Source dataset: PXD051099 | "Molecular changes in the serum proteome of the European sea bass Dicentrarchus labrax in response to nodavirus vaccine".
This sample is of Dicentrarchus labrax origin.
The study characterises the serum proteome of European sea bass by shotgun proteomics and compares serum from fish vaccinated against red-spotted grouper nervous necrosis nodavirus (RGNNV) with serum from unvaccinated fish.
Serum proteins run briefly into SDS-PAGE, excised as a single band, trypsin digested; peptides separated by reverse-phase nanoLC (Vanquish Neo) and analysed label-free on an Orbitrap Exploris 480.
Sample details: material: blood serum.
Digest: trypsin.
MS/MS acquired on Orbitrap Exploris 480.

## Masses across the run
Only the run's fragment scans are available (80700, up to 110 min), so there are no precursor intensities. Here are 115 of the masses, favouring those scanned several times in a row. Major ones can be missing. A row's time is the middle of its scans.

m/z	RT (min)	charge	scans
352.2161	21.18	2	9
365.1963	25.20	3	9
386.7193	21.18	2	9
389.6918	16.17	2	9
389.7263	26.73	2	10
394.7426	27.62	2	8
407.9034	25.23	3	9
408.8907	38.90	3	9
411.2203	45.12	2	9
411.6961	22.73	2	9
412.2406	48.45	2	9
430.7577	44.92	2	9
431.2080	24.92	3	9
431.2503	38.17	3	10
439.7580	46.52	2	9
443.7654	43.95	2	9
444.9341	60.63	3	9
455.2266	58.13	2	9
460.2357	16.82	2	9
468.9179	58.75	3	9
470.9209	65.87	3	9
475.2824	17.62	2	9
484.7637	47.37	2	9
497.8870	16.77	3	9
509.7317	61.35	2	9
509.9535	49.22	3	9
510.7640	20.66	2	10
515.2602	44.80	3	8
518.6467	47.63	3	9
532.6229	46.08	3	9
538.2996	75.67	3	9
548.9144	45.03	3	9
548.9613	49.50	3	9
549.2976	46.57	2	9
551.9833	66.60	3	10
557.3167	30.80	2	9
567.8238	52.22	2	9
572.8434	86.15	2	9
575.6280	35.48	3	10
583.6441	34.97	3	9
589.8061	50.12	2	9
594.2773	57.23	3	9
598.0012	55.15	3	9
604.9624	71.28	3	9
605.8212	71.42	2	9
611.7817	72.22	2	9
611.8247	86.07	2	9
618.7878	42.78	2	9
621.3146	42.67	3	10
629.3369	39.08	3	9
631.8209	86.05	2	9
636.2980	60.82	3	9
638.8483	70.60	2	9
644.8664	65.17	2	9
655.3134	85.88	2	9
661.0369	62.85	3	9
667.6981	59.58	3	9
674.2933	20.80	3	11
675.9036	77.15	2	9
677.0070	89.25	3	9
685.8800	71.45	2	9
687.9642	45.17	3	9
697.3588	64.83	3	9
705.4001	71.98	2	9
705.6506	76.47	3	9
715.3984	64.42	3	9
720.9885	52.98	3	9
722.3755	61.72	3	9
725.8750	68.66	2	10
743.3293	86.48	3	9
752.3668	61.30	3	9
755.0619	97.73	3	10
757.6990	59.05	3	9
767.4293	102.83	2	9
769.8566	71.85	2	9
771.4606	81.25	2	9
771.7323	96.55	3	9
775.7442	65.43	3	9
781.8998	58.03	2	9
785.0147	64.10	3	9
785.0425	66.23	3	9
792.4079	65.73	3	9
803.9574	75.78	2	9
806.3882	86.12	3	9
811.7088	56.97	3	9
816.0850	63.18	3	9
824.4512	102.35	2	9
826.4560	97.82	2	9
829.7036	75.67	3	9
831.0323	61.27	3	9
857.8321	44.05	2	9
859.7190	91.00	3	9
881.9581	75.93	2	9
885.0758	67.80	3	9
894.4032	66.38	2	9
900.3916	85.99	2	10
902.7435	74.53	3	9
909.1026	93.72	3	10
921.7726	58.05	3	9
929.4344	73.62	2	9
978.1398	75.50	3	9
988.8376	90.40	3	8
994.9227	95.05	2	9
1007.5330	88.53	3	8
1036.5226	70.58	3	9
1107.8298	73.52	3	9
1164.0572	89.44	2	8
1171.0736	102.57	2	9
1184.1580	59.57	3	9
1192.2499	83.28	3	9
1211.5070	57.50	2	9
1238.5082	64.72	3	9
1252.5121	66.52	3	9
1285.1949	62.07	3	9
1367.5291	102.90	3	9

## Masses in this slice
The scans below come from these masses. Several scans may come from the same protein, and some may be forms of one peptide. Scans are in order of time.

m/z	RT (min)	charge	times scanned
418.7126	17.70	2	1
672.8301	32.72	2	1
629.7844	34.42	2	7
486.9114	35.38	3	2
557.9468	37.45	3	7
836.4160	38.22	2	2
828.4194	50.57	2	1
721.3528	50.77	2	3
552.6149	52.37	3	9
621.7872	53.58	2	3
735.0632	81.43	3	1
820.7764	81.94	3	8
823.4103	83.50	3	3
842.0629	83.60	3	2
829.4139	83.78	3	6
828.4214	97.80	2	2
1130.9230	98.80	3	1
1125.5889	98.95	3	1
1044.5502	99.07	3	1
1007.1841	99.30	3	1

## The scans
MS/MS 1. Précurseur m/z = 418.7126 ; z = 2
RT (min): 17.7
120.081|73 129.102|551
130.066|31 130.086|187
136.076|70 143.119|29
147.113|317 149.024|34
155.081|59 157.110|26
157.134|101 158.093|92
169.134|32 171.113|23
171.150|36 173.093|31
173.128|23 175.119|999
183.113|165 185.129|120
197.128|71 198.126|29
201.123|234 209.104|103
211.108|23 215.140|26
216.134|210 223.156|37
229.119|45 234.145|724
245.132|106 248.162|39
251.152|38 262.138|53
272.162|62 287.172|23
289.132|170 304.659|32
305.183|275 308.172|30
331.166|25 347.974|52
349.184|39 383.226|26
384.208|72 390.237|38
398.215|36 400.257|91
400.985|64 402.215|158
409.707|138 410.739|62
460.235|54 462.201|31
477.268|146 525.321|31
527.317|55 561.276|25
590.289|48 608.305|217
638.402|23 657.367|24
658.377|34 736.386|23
Peptide call: EVMSKDK
Posterior probability: 98%
From: NTR domain-containing protein (A0A8C4F0G1)
Marked peaks: 147.113 = y1; 262.138 = y2; 390.237 = y3; 477.268 = y4; 608.305 = y5; 304.659 = y5^2+; 229.119 = b2; 129.102 = y1-18; 130.086 = y1-17; 460.235 = y4-17; 590.289 = y5-18; 211.108 = b2-18; 201.123 = a2; 409.707 = prec-18^2+; 462.201 = int(MSKD)

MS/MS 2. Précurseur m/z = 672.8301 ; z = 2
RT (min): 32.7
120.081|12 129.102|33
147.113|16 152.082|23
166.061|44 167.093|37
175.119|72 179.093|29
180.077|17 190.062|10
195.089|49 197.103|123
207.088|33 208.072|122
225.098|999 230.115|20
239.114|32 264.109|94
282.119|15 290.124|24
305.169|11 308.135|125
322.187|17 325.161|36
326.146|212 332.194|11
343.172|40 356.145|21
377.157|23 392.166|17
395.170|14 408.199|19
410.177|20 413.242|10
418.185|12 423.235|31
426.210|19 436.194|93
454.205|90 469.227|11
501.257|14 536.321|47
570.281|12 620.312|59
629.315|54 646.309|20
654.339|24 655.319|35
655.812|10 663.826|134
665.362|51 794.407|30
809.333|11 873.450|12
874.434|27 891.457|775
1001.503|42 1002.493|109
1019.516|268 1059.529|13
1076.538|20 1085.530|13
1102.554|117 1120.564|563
Peptide call: SHTQPEEITFR
Posterior probability: 99%
From: NTR domain-containing protein (A0A8C4F0G1)
Marked peaks: 175.119 = y1; 322.187 = y2; 423.235 = y3; 536.321 = y4; 665.362 = y5; 794.407 = y6; 891.457 = y7; 1019.516 = y8; 1120.564 = y9; 629.315 = y10^2+; 225.098 = b2; 326.146 = b3; 454.205 = b4; 873.450 = y7-18; 874.434 = y7-17; 1001.503 = y8-18; 1002.493 = y8-17; 501.257 = y8-18^2+; 1102.554 = y9-18; 620.312 = y10-18^2+; 207.088 = b2-18; 308.135 = b3-18; 436.194 = b4-18; 197.103 = a2; 426.210 = a4; 663.826 = prec-18^2+; 230.115 = int(TQ); 239.114 = int(HT); 356.145 = int(PEE); 469.227 = int(PEEI); 570.281 = int(PEEIT); 120.081 = immonium F

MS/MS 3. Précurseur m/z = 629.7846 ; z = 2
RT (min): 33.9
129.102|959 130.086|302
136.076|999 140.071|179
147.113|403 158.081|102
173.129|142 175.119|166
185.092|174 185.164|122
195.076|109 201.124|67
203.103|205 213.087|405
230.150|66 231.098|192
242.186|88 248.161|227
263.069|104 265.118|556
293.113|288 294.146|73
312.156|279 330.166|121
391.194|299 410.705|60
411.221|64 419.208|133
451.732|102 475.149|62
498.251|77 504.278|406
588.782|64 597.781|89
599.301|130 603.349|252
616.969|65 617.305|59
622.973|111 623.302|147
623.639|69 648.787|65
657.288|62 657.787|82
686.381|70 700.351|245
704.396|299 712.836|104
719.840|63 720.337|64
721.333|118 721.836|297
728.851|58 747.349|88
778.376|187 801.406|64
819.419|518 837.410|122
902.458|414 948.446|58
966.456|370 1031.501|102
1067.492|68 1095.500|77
Peptide call: YEM(ox)DTVLSER
Posterior probability: 99%
From: NTR domain-containing protein (A0A8C4F0G1)
Marked peaks: 175.119 = y1; 391.194 = y3; 504.278 = y4; 603.349 = y5; 704.396 = y6; 819.419 = y7; 966.456 = y8; 1095.500 = y9; 293.113 = b2; 686.381 = y6-18; 801.406 = y7-18; 902.458 = y8-64; 948.446 = y8-18; 1031.501 = y9-64; 265.118 = a2; 597.781 = prec-64^2+; 136.076 = immonium Y
Looks chimeric with: ETVIKDMTEHTTSYTK (3+), giving 147.113 = y1; 231.098 = b2; 248.161 = y2; 330.166 = b3; 411.221 = y3; 599.301 = y5; 700.351 = y6; 837.410 = y7

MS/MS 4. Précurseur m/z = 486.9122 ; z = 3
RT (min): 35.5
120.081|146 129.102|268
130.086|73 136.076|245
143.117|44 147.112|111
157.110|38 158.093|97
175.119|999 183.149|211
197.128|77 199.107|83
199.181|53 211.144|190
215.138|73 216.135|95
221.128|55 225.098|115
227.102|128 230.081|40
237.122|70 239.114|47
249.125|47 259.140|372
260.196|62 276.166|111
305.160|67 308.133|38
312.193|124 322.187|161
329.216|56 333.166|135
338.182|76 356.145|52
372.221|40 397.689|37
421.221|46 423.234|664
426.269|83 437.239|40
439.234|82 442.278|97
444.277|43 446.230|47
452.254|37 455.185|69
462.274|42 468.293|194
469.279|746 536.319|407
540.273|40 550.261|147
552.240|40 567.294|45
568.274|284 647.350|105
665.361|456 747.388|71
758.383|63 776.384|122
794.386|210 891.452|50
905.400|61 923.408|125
Against scan 2, the neutral mass is about 114.07 Da heavier. Recurring here: that scan's y1, y2, y3, y4, y5 and y7. Moved by the same mass: scan 2's b4 to 568.274 (b5 here).
Peptide call: ISHTQ(deam)PEEITFR
Posterior probability: 99%
From: NTR domain-containing protein (A0A8C4F0G1)
Marked peaks: 175.119 = y1; 322.187 = y2; 423.234 = y3; 536.319 = y4; 665.361 = y5; 891.452 = y7; 446.230 = y7^2+; 338.182 = b3; 439.234 = b4; 568.274 = b5; 333.166 = b6^2+; 397.689 = b7^2+; 923.408 = b8; 158.093 = y1-17; 305.160 = y2-17; 647.350 = y5-18; 421.221 = b4-18; 550.261 = b5-18; 905.400 = b8-18; 540.273 = a5; 197.128 = int(IT-18); 199.107 = int(Q(deam)P-28); 215.138 = int(IT); 221.128 = int(TF-28); 225.098 = int(SH); 227.102 = int(Q(deam)P); 239.114 = int(HT); 249.125 = int(TF); 356.145 = int(Q(deam)PE); 455.185 = int(SHTQ(deam)); 120.081 = immonium F

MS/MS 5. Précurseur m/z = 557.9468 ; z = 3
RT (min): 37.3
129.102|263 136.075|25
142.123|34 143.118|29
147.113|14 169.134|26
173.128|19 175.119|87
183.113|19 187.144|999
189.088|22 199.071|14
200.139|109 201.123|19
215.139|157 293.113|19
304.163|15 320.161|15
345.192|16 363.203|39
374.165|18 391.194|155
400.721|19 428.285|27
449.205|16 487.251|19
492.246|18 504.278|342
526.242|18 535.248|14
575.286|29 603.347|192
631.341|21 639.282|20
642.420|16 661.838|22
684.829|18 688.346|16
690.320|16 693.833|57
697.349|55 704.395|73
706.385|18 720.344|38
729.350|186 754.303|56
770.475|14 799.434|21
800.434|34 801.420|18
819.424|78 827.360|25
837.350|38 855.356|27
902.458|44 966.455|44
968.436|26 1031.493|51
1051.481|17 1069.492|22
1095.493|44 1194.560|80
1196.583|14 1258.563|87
Against scan 3, this peptide measures about 413.26 Da heavier. The peaks in common include that scan's y1, y3, y4, y5, y6, y7, y8 and y9. Shifted by that mass: that scan's b2 to 706.385 (b6 here).
Peptide call: TIAKYEM(ox)DTVLSER
Posterior probability: 99%
From: NTR domain-containing protein (A0A8C4F0G1)
Marked peaks: 175.119 = y1; 304.163 = y2; 391.194 = y3; 504.278 = y4; 603.347 = y5; 704.395 = y6; 819.424 = y7; 966.455 = y8; 1095.493 = y9; 1258.563 = y10; 693.833 = y11^2+; 729.350 = y12^2+; 215.139 = b2; 706.385 = b6; 968.436 = b8; 1069.492 = b9; 535.248 = b9^2+; 374.165 = y3-17; 487.251 = y4-17; 801.420 = y7-18; 902.458 = y8-64; 1194.560 = y10-64; 661.838 = y11-64^2+; 697.349 = y12-64^2+; 720.344 = y12-18^2+; 1051.481 = b9-18; 526.242 = b9-18^2+; 187.144 = a2; 173.128 = int(TV-28); 183.113 = int(TV-18); 200.139 = int(AK); 201.123 = int(TV); 293.113 = int(YE); 363.203 = int(AKY); 492.246 = int(AKYE); 136.075 = immonium Y

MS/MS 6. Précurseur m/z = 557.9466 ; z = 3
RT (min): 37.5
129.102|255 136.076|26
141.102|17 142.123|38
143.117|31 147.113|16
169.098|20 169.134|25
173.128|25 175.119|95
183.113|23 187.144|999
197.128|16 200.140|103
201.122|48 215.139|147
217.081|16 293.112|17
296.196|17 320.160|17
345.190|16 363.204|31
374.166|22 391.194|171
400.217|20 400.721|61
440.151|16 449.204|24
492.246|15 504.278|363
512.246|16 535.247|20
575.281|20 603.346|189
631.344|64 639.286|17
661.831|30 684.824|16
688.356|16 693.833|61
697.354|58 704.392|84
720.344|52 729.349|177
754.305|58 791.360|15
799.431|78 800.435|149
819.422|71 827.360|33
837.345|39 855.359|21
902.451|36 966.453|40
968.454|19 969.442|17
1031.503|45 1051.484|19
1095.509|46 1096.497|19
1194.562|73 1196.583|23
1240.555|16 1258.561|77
The same precursor as scan 5 and at about the same time. The peaks in common include scan 5's y5, y6, y7, y8, y9, y10, y11^2+ and y12^2+.
Peptide call: TIAKYEM(ox)DTVLSER
Posterior probability: 99%
From: NTR domain-containing protein (A0A8C4F0G1)
Marked peaks: 175.119 = y1; 391.194 = y3; 504.278 = y4; 603.346 = y5; 704.392 = y6; 819.422 = y7; 966.453 = y8; 1095.509 = y9; 1258.561 = y10; 693.833 = y11^2+; 729.349 = y12^2+; 215.139 = b2; 535.247 = b9^2+; 374.166 = y3-17; 1031.503 = y9-64; 1194.562 = y10-64; 1240.555 = y10-18; 661.831 = y11-64^2+; 684.824 = y11-18^2+; 697.354 = y12-64^2+; 720.344 = y12-18^2+; 197.128 = b2-18; 1051.484 = b9-18; 187.144 = a2; 173.128 = int(TV-28); 183.113 = int(TV-18); 200.140 = int(AK); 201.122 = int(TV); 217.081 = int(DT); 293.112 = int(YE); 363.204 = int(AKY); 440.151 = int(YEM(ox)); 492.246 = int(AKYE); 136.076 = immonium Y

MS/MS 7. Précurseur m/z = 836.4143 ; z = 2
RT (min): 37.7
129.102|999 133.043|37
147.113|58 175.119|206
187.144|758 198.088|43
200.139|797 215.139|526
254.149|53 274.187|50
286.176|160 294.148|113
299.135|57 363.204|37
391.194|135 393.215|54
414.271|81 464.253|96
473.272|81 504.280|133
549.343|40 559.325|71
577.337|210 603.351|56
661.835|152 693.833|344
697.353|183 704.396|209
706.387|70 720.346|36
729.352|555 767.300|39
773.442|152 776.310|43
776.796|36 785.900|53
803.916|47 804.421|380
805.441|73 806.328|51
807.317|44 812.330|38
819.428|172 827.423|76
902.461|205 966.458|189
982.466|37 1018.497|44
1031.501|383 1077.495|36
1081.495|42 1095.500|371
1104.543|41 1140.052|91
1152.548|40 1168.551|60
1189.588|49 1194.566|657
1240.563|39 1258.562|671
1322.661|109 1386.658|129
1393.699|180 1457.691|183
The same neutral mass as scan 6, in a different charge state and at about the same time. Recurring here: that scan's y5, y6, y7, y8, y9, y10, y11^2+ and y12^2+.
Peptide call: TIAKYEM(ox)DTVLSER
Posterior probability: 99%
From: NTR domain-containing protein (A0A8C4F0G1)
Marked peaks: 175.119 = y1; 391.194 = y3; 504.280 = y4; 603.351 = y5; 704.396 = y6; 819.428 = y7; 966.458 = y8; 1095.500 = y9; 1258.562 = y10; 1386.658 = y11; 693.833 = y11^2+; 1457.691 = y12; 729.352 = y12^2+; 785.900 = y13^2+; 215.139 = b2; 286.176 = b3; 414.271 = b4; 577.337 = b5; 1168.551 = b10; 902.461 = y8-64; 1031.501 = y9-64; 1077.495 = y9-18; 1194.566 = y10-64; 1240.563 = y10-18; 1322.661 = y11-64; 661.835 = y11-64^2+; 1393.699 = y12-64; 697.353 = y12-64^2+; 720.346 = y12-18^2+; 559.325 = b5-18; 187.144 = a2; 549.343 = a5; 804.421 = prec-64^2+; 200.139 = int(AK); 363.204 = int(AKY)

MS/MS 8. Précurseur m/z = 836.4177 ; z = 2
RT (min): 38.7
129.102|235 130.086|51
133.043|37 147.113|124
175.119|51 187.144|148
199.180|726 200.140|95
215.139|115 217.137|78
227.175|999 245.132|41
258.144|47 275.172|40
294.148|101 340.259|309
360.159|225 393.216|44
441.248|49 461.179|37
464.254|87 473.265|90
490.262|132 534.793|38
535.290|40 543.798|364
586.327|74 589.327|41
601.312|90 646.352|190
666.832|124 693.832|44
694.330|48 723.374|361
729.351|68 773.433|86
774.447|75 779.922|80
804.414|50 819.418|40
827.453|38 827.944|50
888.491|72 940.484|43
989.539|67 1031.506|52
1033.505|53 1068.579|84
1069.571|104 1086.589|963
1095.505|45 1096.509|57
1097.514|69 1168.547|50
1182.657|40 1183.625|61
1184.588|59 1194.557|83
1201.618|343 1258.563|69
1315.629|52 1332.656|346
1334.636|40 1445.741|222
The same neutral mass as scan 5, in a different charge state. The peaks in common include that scan's b2, y1, y7, y9, y10, y11^2+ and y12^2+.
Peptide call: TIAKYEM(ox)DTVLSER
Posterior probability: 90%
From: NTR domain-containing protein (A0A8C4F0G1)
Marked peaks: 175.119 = y1; 819.418 = y7; 1095.505 = y9; 1258.563 = y10; 693.832 = y11^2+; 729.351 = y12^2+; 215.139 = b2; 1168.547 = b10; 1031.506 = y9-64; 1194.557 = y10-64; 187.144 = a2; 804.414 = prec-64^2+; 694.330 = y11^2+ isotope; 1096.509 = y9 isotope; 1097.514 = y9 2nd isotope

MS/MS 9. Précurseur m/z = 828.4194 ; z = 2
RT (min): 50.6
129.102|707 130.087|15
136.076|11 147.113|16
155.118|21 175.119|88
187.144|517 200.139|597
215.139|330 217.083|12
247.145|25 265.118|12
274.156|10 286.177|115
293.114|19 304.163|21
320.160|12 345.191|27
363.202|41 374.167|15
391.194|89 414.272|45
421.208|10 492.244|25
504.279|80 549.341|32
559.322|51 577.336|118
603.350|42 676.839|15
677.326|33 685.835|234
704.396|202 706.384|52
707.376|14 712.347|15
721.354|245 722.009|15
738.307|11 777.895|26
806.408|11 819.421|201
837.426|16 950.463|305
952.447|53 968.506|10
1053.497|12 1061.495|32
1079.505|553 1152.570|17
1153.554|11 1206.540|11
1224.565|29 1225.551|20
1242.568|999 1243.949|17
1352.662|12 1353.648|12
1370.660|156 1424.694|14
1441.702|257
Against scan 7, this peptide measures about 15.99 Da lighter. Recurring here: that scan's b4, b5, y1, y3, y4, y5, y6 and y7. Shifted by that mass: that scan's b10 to 1152.570, y8 to 950.463, y9 to 1079.505, y10 to 1242.568, y11 to 1370.660.
Peptide call: TIAKYEMDTVLSER
Posterior probability: 99%
From: NTR domain-containing protein (A0A8C4F0G1)
Marked peaks: 175.119 = y1; 304.163 = y2; 391.194 = y3; 504.279 = y4; 603.350 = y5; 704.396 = y6; 819.421 = y7; 950.463 = y8; 1079.505 = y9; 1242.568 = y10; 1370.660 = y11; 685.835 = y11^2+; 1441.702 = y12; 721.354 = y12^2+; 777.895 = y13^2+; 215.139 = b2; 286.177 = b3; 414.272 = b4; 577.336 = b5; 706.384 = b6; 837.426 = b7; 952.447 = b8; 1053.497 = b9; 1152.570 = b10; 676.839 = b12^2+; 374.167 = y3-17; 1061.495 = y9-18; 1224.565 = y10-18; 1225.551 = y10-17; 1353.648 = y11-17; 677.326 = y11-17^2+; 712.347 = y12-18^2+; 559.322 = b5-18; 187.144 = a2; 549.341 = a5; 200.139 = int(AK); 217.083 = int(DT); 265.118 = int(YE-28); 293.114 = int(YE); 363.202 = int(AKY); 421.208 = int(KYE); 492.244 = int(AKYE); 136.076 = immonium Y

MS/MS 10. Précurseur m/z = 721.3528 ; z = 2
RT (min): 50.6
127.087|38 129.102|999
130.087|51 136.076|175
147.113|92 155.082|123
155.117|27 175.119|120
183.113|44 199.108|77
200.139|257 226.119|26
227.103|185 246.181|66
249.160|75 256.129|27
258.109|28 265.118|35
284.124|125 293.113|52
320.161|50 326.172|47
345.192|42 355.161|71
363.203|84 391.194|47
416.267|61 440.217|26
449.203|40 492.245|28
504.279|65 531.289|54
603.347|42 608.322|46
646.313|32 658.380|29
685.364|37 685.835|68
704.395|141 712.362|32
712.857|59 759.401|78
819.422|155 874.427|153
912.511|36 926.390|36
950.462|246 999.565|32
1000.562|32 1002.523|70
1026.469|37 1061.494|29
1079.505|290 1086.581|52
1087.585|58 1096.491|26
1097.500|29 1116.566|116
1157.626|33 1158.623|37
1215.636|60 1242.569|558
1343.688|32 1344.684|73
Relative to scan 9, the neutral mass is about 214.13 Da lighter. The peaks in common include scan 9's y4, y5, y6, y7, y8, y9, y10 and y11^2+. Moved by the same mass: that scan's b4 to 200.139 (b2 here), b5 to 363.203 (b3 here), b6 to 492.245 (b4 here).
Peptide call: AKYEMDTVLSER
Posterior probability: 99%
From: NTR domain-containing protein (A0A8C4F0G1)
Marked peaks: 175.119 = y1; 391.194 = y3; 504.279 = y4; 603.347 = y5; 704.395 = y6; 819.422 = y7; 950.462 = y8; 1079.505 = y9; 1242.569 = y10; 685.835 = y11^2+; 200.139 = b2; 363.203 = b3; 492.245 = b4; 1061.494 = y9-18; 183.113 = b2-17; 345.192 = b3-18; 136.076 = immonium Y

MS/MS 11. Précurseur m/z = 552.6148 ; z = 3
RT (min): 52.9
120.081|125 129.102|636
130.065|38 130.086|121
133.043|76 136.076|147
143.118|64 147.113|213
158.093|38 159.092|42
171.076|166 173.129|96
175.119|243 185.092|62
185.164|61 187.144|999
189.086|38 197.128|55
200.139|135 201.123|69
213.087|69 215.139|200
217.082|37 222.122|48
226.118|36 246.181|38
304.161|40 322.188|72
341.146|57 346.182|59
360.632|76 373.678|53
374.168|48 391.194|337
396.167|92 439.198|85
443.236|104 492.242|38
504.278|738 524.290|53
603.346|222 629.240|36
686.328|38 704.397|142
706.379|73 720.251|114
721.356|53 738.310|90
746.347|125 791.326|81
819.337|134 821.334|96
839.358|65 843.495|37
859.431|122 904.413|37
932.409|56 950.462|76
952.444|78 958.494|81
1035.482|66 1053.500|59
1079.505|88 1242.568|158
The same neutral mass as scan 9, in a different charge state, but 2 min later. Recurring here: that scan's y3, y4, y5, y6, y8, y9, y10 and y12^2+.
Peptide call: TIAKYEMDTVLSER
Posterior probability: 99%
From: NTR domain-containing protein (A0A8C4F0G1)
Marked peaks: 175.119 = y1; 304.161 = y2; 391.194 = y3; 504.278 = y4; 603.346 = y5; 704.397 = y6; 950.462 = y8; 1079.505 = y9; 1242.568 = y10; 721.356 = y12^2+; 215.139 = b2; 706.379 = b6; 952.444 = b8; 1053.500 = b9; 158.093 = y1-17; 374.168 = y3-17; 197.128 = b2-18; 1035.482 = b9-18; 187.144 = a2; 173.129 = int(TV-28); 189.086 = int(DT-28); 200.139 = int(AK); 201.123 = int(TV); 217.082 = int(DT); 492.242 = int(AKYE); 136.076 = immonium Y

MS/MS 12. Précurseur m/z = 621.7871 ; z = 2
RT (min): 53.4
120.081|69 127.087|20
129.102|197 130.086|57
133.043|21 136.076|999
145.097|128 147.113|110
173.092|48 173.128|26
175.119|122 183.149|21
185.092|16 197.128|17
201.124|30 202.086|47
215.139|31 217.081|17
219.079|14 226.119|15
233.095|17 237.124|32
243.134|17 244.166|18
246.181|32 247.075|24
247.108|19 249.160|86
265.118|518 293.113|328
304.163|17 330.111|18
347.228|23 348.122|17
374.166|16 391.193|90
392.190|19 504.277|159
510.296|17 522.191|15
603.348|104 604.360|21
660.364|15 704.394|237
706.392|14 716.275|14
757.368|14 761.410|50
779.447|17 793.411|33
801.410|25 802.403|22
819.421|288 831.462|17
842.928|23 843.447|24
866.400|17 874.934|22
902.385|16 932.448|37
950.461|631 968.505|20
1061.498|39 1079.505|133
Relative to scan 3, this peptide measures about 15.99 Da lighter. Shared peaks include that scan's b2, y1, y3, y4, y5, y6 and y7. Moved by the same mass: that scan's y8 to 950.461, y9 to 1079.505.
Peptide call: YEMDTVLSER
Posterior probability: 99%
From: NTR domain-containing protein (A0A8C4F0G1)
Marked peaks: 175.119 = y1; 304.163 = y2; 391.193 = y3; 504.277 = y4; 603.348 = y5; 704.394 = y6; 819.421 = y7; 950.461 = y8; 1079.505 = y9; 293.113 = b2; 374.166 = y3-17; 801.410 = y7-18; 932.448 = y8-18; 1061.498 = y9-18; 265.118 = a2; 173.128 = int(TV-28); 201.124 = int(TV); 217.081 = int(DT); 219.079 = int(MD-28); 247.075 = int(MD); 330.111 = int(MDT-18); 348.122 = int(MDT); 136.076 = immonium Y

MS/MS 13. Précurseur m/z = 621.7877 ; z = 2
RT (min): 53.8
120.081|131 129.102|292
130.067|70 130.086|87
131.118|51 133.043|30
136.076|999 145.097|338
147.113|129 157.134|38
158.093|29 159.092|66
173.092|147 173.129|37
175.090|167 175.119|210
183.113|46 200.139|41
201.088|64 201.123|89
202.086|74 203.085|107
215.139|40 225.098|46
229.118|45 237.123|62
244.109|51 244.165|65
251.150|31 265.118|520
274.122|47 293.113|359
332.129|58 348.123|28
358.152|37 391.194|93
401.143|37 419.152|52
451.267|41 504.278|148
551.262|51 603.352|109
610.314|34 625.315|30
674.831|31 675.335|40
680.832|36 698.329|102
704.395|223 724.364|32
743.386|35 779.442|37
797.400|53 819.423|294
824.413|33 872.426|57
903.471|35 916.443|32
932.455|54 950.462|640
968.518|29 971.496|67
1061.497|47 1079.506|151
The same precursor as scan 12 and at about the same time. The peaks in common include scan 12's y1, y3, y4, y5, y6, y7, y8 and y9.
Peptide call: YEMDTVLSER
Posterior probability: 99%
From: NTR domain-containing protein (A0A8C4F0G1)
Marked peaks: 175.119 = y1; 391.194 = y3; 504.278 = y4; 603.352 = y5; 704.395 = y6; 819.423 = y7; 950.462 = y8; 1079.506 = y9; 293.113 = b2; 158.093 = y1-17; 932.455 = y8-18; 1061.497 = y9-18; 265.118 = a2; 173.129 = int(TV-28); 183.113 = int(TV-18); 201.123 = int(TV); 348.123 = int(MDT); 136.076 = immonium Y

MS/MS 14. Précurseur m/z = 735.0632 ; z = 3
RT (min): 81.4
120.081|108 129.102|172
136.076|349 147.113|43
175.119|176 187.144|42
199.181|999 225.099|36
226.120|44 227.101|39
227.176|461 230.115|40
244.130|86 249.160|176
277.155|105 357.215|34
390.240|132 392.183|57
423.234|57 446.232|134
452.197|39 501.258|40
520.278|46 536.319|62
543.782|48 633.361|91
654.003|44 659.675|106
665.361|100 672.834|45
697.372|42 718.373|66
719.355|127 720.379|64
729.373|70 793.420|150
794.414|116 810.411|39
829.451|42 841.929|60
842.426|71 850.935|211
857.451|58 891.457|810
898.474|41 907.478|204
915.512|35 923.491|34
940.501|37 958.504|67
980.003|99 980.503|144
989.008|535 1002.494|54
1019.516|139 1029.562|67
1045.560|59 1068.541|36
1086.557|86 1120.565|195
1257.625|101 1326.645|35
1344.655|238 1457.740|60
Compared with scan 2, the neutral mass is about 858.52 Da heavier. The peaks in common include scan 2's y1, y3, y4, y5, y7, y8 and y9.
Peptide call: IIYLDKISHTQPEEITFR
Posterior probability: 99%
From: NTR domain-containing protein (A0A8C4F0G1)
Marked peaks: 175.119 = y1; 423.234 = y3; 536.319 = y4; 665.361 = y5; 891.457 = y7; 446.232 = y7^2+; 1019.516 = y8; 1120.565 = y9; 1257.625 = y10; 1344.655 = y11; 672.834 = y11^2+; 1457.740 = y12; 729.373 = y12^2+; 793.420 = y13^2+; 850.935 = y14^2+; 907.478 = y15^2+; 989.008 = y16^2+; 659.675 = y16^3+; 1045.560 = y17^2+; 697.372 = y17^3+; 227.176 = b2; 390.240 = b3; 1002.494 = y8-17; 501.258 = y8-18^2+; 1326.645 = y11-18; 841.929 = y14-18^2+; 842.426 = y14-17^2+; 898.474 = y15-18^2+; 980.003 = y16-18^2+; 980.503 = y16-17^2+; 199.181 = a2; 225.099 = int(SH); 226.120 = int(QP); 227.101 = int(PE); 230.115 = int(TQ); 244.130 = int(DK); 249.160 = int(IY-28); 277.155 = int(IY); 357.215 = int(LDK); 392.183 = int(YLD); 520.278 = int(YLDK); 120.081 = immonium F; 136.076 = immonium Y

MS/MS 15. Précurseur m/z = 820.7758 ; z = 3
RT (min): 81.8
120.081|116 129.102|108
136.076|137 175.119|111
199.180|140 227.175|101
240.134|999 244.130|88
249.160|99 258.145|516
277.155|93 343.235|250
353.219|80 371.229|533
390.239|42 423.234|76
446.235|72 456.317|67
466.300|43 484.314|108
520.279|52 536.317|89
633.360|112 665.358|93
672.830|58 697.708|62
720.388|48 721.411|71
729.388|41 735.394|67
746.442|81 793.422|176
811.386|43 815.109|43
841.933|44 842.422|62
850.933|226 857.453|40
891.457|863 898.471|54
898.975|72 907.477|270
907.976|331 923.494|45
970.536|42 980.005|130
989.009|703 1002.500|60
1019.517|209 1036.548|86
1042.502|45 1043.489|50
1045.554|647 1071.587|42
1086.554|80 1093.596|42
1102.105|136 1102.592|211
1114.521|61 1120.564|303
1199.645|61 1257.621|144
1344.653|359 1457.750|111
Compared with scan 14, this peptide measures about 257.14 Da heavier. Recurring here: scan 14's y11, y11^2+, y12, y13^2+, y14^2+, y15^2+, y16^2+ and y17^2+. Shifted by that mass: scan 14's b2 to 484.314 (b5 here).
Peptide call: GSLIIYLDKISHTQPEEITFR
Posterior probability: 99%
From: NTR domain-containing protein (A0A8C4F0G1)
Marked peaks: 175.119 = y1; 423.234 = y3; 536.317 = y4; 665.358 = y5; 891.457 = y7; 446.235 = y7^2+; 1019.517 = y8; 1120.564 = y9; 1257.621 = y10; 1344.653 = y11; 672.830 = y11^2+; 1457.750 = y12; 793.422 = y13^2+; 850.933 = y14^2+; 907.477 = y15^2+; 989.009 = y16^2+; 1045.554 = y17^2+; 258.145 = b3; 371.229 = b4; 484.314 = b5; 721.411 = b13^2+; 1002.500 = y8-17; 841.933 = y14-18^2+; 842.422 = y14-17^2+; 980.005 = y16-18^2+; 1036.548 = y17-18^2+; 240.134 = b3-18; 353.219 = b4-18; 466.300 = b5-18; 343.235 = a4; 456.317 = a5; 815.109 = prec-17^3+; 199.180 = int(LI-28); 227.175 = int(LI); 244.130 = int(DK); 249.160 = int(IY-28); 277.155 = int(IY); 390.239 = int(IIY); 520.279 = int(YLDK); 120.081 = immonium F; 136.076 = immonium Y; 907.976 = y15^2+ isotope

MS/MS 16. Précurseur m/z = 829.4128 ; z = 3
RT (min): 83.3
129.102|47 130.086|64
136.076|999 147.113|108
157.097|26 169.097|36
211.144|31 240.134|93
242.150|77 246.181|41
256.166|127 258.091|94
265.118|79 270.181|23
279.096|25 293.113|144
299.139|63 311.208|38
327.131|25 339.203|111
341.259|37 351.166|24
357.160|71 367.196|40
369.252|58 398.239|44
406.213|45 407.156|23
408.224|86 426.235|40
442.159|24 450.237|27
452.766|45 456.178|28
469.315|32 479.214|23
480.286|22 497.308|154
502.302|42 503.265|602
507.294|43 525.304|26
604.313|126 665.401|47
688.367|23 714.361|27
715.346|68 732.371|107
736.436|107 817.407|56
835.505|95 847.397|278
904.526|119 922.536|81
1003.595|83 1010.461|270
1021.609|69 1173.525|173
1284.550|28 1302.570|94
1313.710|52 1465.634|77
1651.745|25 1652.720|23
Peptide call: VGVLQPAAVSVYEYYDQTPC(cam)VK
Posterior probability: 99%
From: NTR domain-containing protein (A0A8C4F0G1)
Marked peaks: 147.113 = y1; 246.181 = y2; 406.213 = y3; 503.265 = y4; 604.313 = y5; 732.371 = y6; 847.397 = y7; 1010.461 = y8; 1173.525 = y9; 1302.570 = y10; 1465.634 = y11; 1651.745 = y13; 157.097 = b2; 256.166 = b3; 369.252 = b4; 497.308 = b5; 665.401 = b7; 736.436 = b8; 835.505 = b9; 922.536 = b10; 1021.609 = b11; 1313.710 = b13; 130.086 = y1-17; 714.361 = y6-18; 715.346 = y6-17; 1284.550 = y10-18; 480.286 = b5-17; 904.526 = b10-18; 1003.595 = b11-18; 129.102 = a2; 469.315 = a5; 169.097 = int(PA); 240.134 = int(PAA); 242.150 = int(LQ); 258.091 = int(PC(cam)); 265.118 = int(YE-28); 270.181 = int(GVL); 279.096 = int(YD); 293.113 = int(YE); 339.203 = int(LQP); 357.160 = int(PC(cam)V); 398.239 = int(GVLQ); 407.156 = int(YDQ); 426.235 = int(PAAVS); 442.159 = int(YYD); 456.178 = int(YEY); 479.214 = int(SVYE); 525.304 = int(PAAVSV); 136.076 = immonium Y

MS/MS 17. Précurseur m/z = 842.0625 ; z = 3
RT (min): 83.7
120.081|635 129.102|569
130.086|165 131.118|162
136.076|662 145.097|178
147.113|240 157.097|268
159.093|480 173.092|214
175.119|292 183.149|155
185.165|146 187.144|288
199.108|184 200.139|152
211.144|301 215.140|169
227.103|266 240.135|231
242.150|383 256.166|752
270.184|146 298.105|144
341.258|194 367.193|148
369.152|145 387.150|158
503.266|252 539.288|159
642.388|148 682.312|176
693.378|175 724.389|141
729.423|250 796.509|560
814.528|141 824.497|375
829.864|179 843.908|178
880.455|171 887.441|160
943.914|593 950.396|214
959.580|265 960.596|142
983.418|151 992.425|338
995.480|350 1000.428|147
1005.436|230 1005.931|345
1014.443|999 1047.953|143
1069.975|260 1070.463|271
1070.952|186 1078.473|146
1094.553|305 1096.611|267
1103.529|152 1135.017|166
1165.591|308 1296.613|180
Peptide call: VGVLQPAAVSVYEYYDQTPC(cam)VK with a calcium ion in place of two protons (+37.947 Da) (unlocalised)
Posterior probability: 40%
From: NTR domain-containing protein (A0A8C4F0G1), if the peptide is right
Marked peaks: 147.113 = y1; 503.266 = y4; 1014.443 = y17^2+; 1078.473 = y18^2+; 1135.017 = y19^2+; 157.097 = b2; 256.166 = b3; 130.086 = y1-17; 1005.436 = y17-18^2+; 1005.931 = y17-17^2+; 129.102 = a2; 240.135 = int(PAA); 242.150 = int(AAV); 270.184 = int(GVL); 136.076 = immonium Y

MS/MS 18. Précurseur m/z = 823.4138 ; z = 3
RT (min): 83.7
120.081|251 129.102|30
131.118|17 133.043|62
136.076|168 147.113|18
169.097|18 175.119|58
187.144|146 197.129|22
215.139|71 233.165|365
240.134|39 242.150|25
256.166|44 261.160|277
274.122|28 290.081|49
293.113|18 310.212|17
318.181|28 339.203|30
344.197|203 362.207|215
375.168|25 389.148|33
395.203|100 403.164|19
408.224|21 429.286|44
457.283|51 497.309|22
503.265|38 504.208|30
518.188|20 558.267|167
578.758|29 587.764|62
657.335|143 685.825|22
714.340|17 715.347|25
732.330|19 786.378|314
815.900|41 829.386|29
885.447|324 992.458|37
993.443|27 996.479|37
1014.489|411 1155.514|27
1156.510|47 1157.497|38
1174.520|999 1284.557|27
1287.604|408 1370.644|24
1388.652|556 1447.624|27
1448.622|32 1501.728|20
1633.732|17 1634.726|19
Peptide call: VGVLQPAAVSVYEYYD(-h2o)QTPC(cam)VK
Posterior probability: 30%
Competing matches: VGVLQPAAVSVYEYYDQT(-h2o)PC(cam)VK (confidence 5%)
From: NTR domain-containing protein (A0A8C4F0G1), if the peptide is right
Marked peaks for the leading candidate: 147.113 = y1; 503.265 = y4; 829.386 = y7; 992.458 = y8; 1155.514 = y9; 1284.557 = y10; 1447.624 = y11; 1633.732 = y13; 256.166 = b3; 497.309 = b5; 715.347 = y6-17; 129.102 = a2; 133.043 = immonium C(cam); 136.076 = immonium Y; 1448.622 = y11 isotope; 1634.726 = y13 isotope

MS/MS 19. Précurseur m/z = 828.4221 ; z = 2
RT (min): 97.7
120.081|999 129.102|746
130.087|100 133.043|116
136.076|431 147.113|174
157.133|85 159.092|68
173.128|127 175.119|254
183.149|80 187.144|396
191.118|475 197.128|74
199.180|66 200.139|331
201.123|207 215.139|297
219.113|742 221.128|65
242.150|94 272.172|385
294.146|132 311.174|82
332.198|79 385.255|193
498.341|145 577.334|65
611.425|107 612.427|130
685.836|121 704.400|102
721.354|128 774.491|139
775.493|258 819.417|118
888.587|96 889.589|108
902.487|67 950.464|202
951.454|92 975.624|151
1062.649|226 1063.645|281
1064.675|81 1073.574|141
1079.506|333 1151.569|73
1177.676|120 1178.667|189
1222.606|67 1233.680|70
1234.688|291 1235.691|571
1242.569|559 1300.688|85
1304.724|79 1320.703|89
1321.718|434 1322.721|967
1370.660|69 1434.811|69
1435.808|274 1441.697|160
Same precursor as scan 9, but 47 min later. The peaks in common include that scan's y7, y8, y9, y10, y11, y11^2+, y12 and y12^2+.
Peptide call: TIAKYEMDTVLSER
Posterior probability: 99%
From: NTR domain-containing protein (A0A8C4F0G1)
Marked peaks: 175.119 = y1; 704.400 = y6; 819.417 = y7; 950.464 = y8; 1079.506 = y9; 1242.569 = y10; 1370.660 = y11; 685.836 = y11^2+; 1441.697 = y12; 721.354 = y12^2+; 215.139 = b2; 577.334 = b5; 197.128 = b2-18; 187.144 = a2; 136.076 = immonium Y

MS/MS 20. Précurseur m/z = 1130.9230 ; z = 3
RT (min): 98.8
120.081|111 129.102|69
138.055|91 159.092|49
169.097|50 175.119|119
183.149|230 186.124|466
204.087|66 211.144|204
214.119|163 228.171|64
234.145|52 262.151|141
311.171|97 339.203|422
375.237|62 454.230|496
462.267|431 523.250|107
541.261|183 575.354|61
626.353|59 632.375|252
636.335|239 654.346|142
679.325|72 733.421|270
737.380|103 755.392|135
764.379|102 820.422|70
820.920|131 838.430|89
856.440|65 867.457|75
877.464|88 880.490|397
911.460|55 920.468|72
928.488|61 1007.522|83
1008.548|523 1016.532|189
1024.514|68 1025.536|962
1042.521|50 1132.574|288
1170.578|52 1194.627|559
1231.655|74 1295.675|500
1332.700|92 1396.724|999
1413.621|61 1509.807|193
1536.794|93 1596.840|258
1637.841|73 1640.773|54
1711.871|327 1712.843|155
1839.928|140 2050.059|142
Peptide call: DKKHDATM(ox)SVLDIGLLTGFTVDTNDLNLLSK
Posterior probability: 90%
From: NTR domain-containing protein (A0A8C4F0G1)
Marked peaks: 234.145 = y2; 1231.655 = y11; 1332.700 = y12; 1536.794 = y14; 1637.841 = y15; 679.325 = b12^2+; 764.379 = b14^2+; 820.920 = b15^2+; 877.464 = b16^2+; 129.102 = y1-18; 867.457 = y16-17^2+; 1008.548 = y19-18^2+; 120.081 = immonium F

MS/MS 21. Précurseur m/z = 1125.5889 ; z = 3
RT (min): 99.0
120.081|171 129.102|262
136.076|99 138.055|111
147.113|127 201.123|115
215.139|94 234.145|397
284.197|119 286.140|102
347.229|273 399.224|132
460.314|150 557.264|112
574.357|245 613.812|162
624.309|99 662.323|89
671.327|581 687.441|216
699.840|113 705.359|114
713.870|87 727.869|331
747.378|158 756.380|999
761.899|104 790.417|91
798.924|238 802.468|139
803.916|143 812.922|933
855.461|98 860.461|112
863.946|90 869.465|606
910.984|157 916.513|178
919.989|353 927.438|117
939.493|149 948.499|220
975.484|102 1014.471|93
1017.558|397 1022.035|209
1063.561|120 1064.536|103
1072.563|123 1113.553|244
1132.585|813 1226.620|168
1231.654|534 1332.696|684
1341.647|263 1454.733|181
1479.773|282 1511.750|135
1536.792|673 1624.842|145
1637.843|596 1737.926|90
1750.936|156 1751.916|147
Against scan 20, the neutral mass is about 16.00 Da lighter. Shared peaks include that scan's y2, y11, y12, y14 and y15. Moved by the same mass, divided by the ion's charge: scan 20's b12^2+ to 671.327, b14^2+ to 756.380, b15^2+ to 812.922, b16^2+ to 869.465.
Peptide call: DKKHDATMSVLDIGLLTGFTVDTNDLNLLSK
Posterior probability: 99%
From: NTR domain-containing protein (A0A8C4F0G1)
Marked peaks: 147.113 = y1; 234.145 = y2; 347.229 = y3; 460.314 = y4; 574.357 = y5; 687.441 = y6; 802.468 = y7; 916.513 = y8; 1017.558 = y9; 1132.585 = y10; 1231.654 = y11; 1332.696 = y12; 1479.773 = y13; 1536.792 = y14; 1637.843 = y15; 1750.936 = y16; 624.309 = b5; 927.438 = b8; 1014.471 = b9; 1226.620 = b11; 613.812 = b11^2+; 1341.647 = b12; 671.327 = b12^2+; 1454.733 = b13; 727.869 = b13^2+; 1511.750 = b14; 756.380 = b14^2+; 1624.842 = b15; 812.922 = b15^2+; 1737.926 = b16; 869.465 = b16^2+; 919.989 = b17^2+; 948.499 = b18^2+; 1022.035 = b19^2+; 1072.563 = b20^2+; 129.102 = y1-18; 662.323 = b12-18^2+; 747.378 = b14-18^2+; 803.916 = b15-18^2+; 860.461 = b16-18^2+; 910.984 = b17-18^2+; 939.493 = b18-18^2+; 1063.561 = b20-18^2+; 201.123 = int(TV); 215.139 = int(LT); 284.197 = int(IGL); 286.140 = int(DIG); 399.224 = int(LDIG); 120.081 = immonium F

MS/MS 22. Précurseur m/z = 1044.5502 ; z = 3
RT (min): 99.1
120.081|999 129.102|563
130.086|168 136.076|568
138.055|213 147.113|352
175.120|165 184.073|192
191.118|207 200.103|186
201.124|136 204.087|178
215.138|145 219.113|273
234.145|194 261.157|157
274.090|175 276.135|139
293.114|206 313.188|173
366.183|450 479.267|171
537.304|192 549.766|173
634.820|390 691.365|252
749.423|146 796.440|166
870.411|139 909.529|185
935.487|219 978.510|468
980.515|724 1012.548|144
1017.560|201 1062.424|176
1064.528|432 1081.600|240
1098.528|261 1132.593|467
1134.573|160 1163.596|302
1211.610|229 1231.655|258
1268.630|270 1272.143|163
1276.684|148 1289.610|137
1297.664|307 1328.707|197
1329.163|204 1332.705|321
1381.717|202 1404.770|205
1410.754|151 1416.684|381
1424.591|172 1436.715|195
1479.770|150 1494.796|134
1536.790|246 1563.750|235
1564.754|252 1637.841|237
Compared with scan 21, this peptide measures about 243.12 Da lighter. The peaks in common include that scan's y2, y9, y10, y11, y12, y13, y14 and y15. Shifted by that mass, divided by the ion's charge: that scan's b12 to 1098.528 (b10 here), b12^2+ to 549.766 (b10^2+ here), b13 to 1211.610 (b11 here), b14 to 1268.630 (b12 here), b14^2+ to 634.820 (b12^2+ here).
Peptide call: KHDATMSVLDIGLLTGFTVDTNDLNLLSK
Posterior probability: 99%
From: NTR domain-containing protein (A0A8C4F0G1)
Marked peaks: 147.113 = y1; 234.145 = y2; 1017.560 = y9; 1132.593 = y10; 1231.655 = y11; 1332.705 = y12; 1479.770 = y13; 1536.790 = y14; 1637.841 = y15; 870.411 = b8; 1098.528 = b10; 549.766 = b10^2+; 1211.610 = b11; 1268.630 = b12; 634.820 = b12^2+; 1381.717 = b13; 691.365 = b13^2+; 1494.796 = b14; 129.102 = y1-18; 130.086 = y1-17; 120.081 = immonium F

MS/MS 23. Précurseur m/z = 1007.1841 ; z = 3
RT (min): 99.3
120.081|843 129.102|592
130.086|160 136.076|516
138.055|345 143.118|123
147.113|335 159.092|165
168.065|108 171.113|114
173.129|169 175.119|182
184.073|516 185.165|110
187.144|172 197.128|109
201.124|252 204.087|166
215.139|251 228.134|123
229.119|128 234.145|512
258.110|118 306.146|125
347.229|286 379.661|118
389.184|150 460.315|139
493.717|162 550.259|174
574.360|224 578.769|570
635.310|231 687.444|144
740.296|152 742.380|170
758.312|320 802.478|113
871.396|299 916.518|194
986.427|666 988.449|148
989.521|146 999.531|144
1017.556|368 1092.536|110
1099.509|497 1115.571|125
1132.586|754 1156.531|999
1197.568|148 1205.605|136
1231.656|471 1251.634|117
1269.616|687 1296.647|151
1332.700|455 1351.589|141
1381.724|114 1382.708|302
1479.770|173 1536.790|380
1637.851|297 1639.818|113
Against scan 20, the neutral mass is about 371.22 Da lighter. The peaks in common include scan 20's y2, y11, y12, y14 and y15. Shifted by that mass, divided by the ion's charge: scan 20's b12^2+ to 493.717 (b9^2+ here), b14^2+ to 578.769 (b11^2+ here), b15^2+ to 635.310 (b12^2+ here).
Peptide call: HDATM(ox)SVLDIGLLTGFTVDTNDLNLLSK
Posterior probability: 99%
From: NTR domain-containing protein (A0A8C4F0G1)
Marked peaks: 147.113 = y1; 234.145 = y2; 347.229 = y3; 460.315 = y4; 574.360 = y5; 687.444 = y6; 916.518 = y8; 1017.556 = y9; 1132.586 = y10; 1231.656 = y11; 1332.700 = y12; 1479.770 = y13; 1536.790 = y14; 1637.851 = y15; 758.312 = b7; 379.661 = b7^2+; 871.396 = b8; 986.427 = b9; 493.717 = b9^2+; 1099.509 = b10; 550.259 = b10^2+; 1156.531 = b11; 578.769 = b11^2+; 1269.616 = b12; 635.310 = b12^2+; 1382.708 = b13; 742.380 = b14^2+; 129.102 = y1-18; 130.086 = y1-17; 1115.571 = y10-17; 204.087 = b4-18^2+; 740.296 = b7-18; 1092.536 = b11-64; 143.118 = int(IG-28); 171.113 = int(IG); 173.129 = int(TV-28); 187.144 = int(LT-28); 197.128 = int(LT-18); 201.124 = int(TV); 215.139 = int(LT); 228.134 = int(LN); 229.119 = int(LD); 306.146 = int(TGF); 120.081 = immonium F

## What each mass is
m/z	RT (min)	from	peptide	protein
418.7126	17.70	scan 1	EVMSKDK	NTR domain-containing protein (A0A8C4F0G1)
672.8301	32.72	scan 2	SHTQPEEITFR	NTR domain-containing protein (A0A8C4F0G1)
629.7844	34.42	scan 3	YEM(ox)DTVLSER	NTR domain-containing protein (A0A8C4F0G1)
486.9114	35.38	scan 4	ISHTQ(deam)PEEITFR	NTR domain-containing protein (A0A8C4F0G1)
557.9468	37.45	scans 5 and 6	TIAKYEM(ox)DTVLSER	NTR domain-containing protein (A0A8C4F0G1)
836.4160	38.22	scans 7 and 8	TIAKYEM(ox)DTVLSER	NTR domain-containing protein (A0A8C4F0G1)
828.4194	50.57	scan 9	TIAKYEMDTVLSER	NTR domain-containing protein (A0A8C4F0G1)
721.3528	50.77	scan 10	AKYEMDTVLSER	NTR domain-containing protein (A0A8C4F0G1)
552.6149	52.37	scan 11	TIAKYEMDTVLSER	NTR domain-containing protein (A0A8C4F0G1)
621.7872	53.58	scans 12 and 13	YEMDTVLSER	NTR domain-containing protein (A0A8C4F0G1)
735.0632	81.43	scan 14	IIYLDKISHTQPEEITFR	NTR domain-containing protein (A0A8C4F0G1)
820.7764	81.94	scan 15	GSLIIYLDKISHTQPEEITFR	NTR domain-containing protein (A0A8C4F0G1)
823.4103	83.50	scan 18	VGVLQPAAVSVYEYYD(-h2o)QTPC(cam)VK (only a guess)	NTR domain-containing protein (A0A8C4F0G1), if the peptide is right
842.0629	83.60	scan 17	VGVLQPAAVSVYEYYDQTPC(cam)VK plus a calcium ion in place of two protons (+37.947 Da), site not determined (only a guess)	NTR domain-containing protein (A0A8C4F0G1), if the peptide is right
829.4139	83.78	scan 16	VGVLQPAAVSVYEYYDQTPC(cam)VK	NTR domain-containing protein (A0A8C4F0G1)
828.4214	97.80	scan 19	TIAKYEMDTVLSER	NTR domain-containing protein (A0A8C4F0G1)
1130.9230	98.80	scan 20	DKKHDATM(ox)SVLDIGLLTGFTVDTNDLNLLSK	NTR domain-containing protein (A0A8C4F0G1)
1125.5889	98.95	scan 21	DKKHDATMSVLDIGLLTGFTVDTNDLNLLSK	NTR domain-containing protein (A0A8C4F0G1)
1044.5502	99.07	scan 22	KHDATMSVLDIGLLTGFTVDTNDLNLLSK	NTR domain-containing protein (A0A8C4F0G1)
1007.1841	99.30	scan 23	HDATM(ox)SVLDIGLLTGFTVDTNDLNLLSK	NTR domain-containing protein (A0A8C4F0G1)

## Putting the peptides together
- Scans 1, 2, 3, 4, 5, 6, 7, 8, 9, 10, 11, 12, 13, 14, 15, 16, 19, 20, 21, 22 and 23: 12 peptides of NTR domain-containing protein (A0A8C4F0G1). These scans cover residues 187-222, 227-261 and 268-289 of its 425 residues. Scans 17 and 18 may belong here too.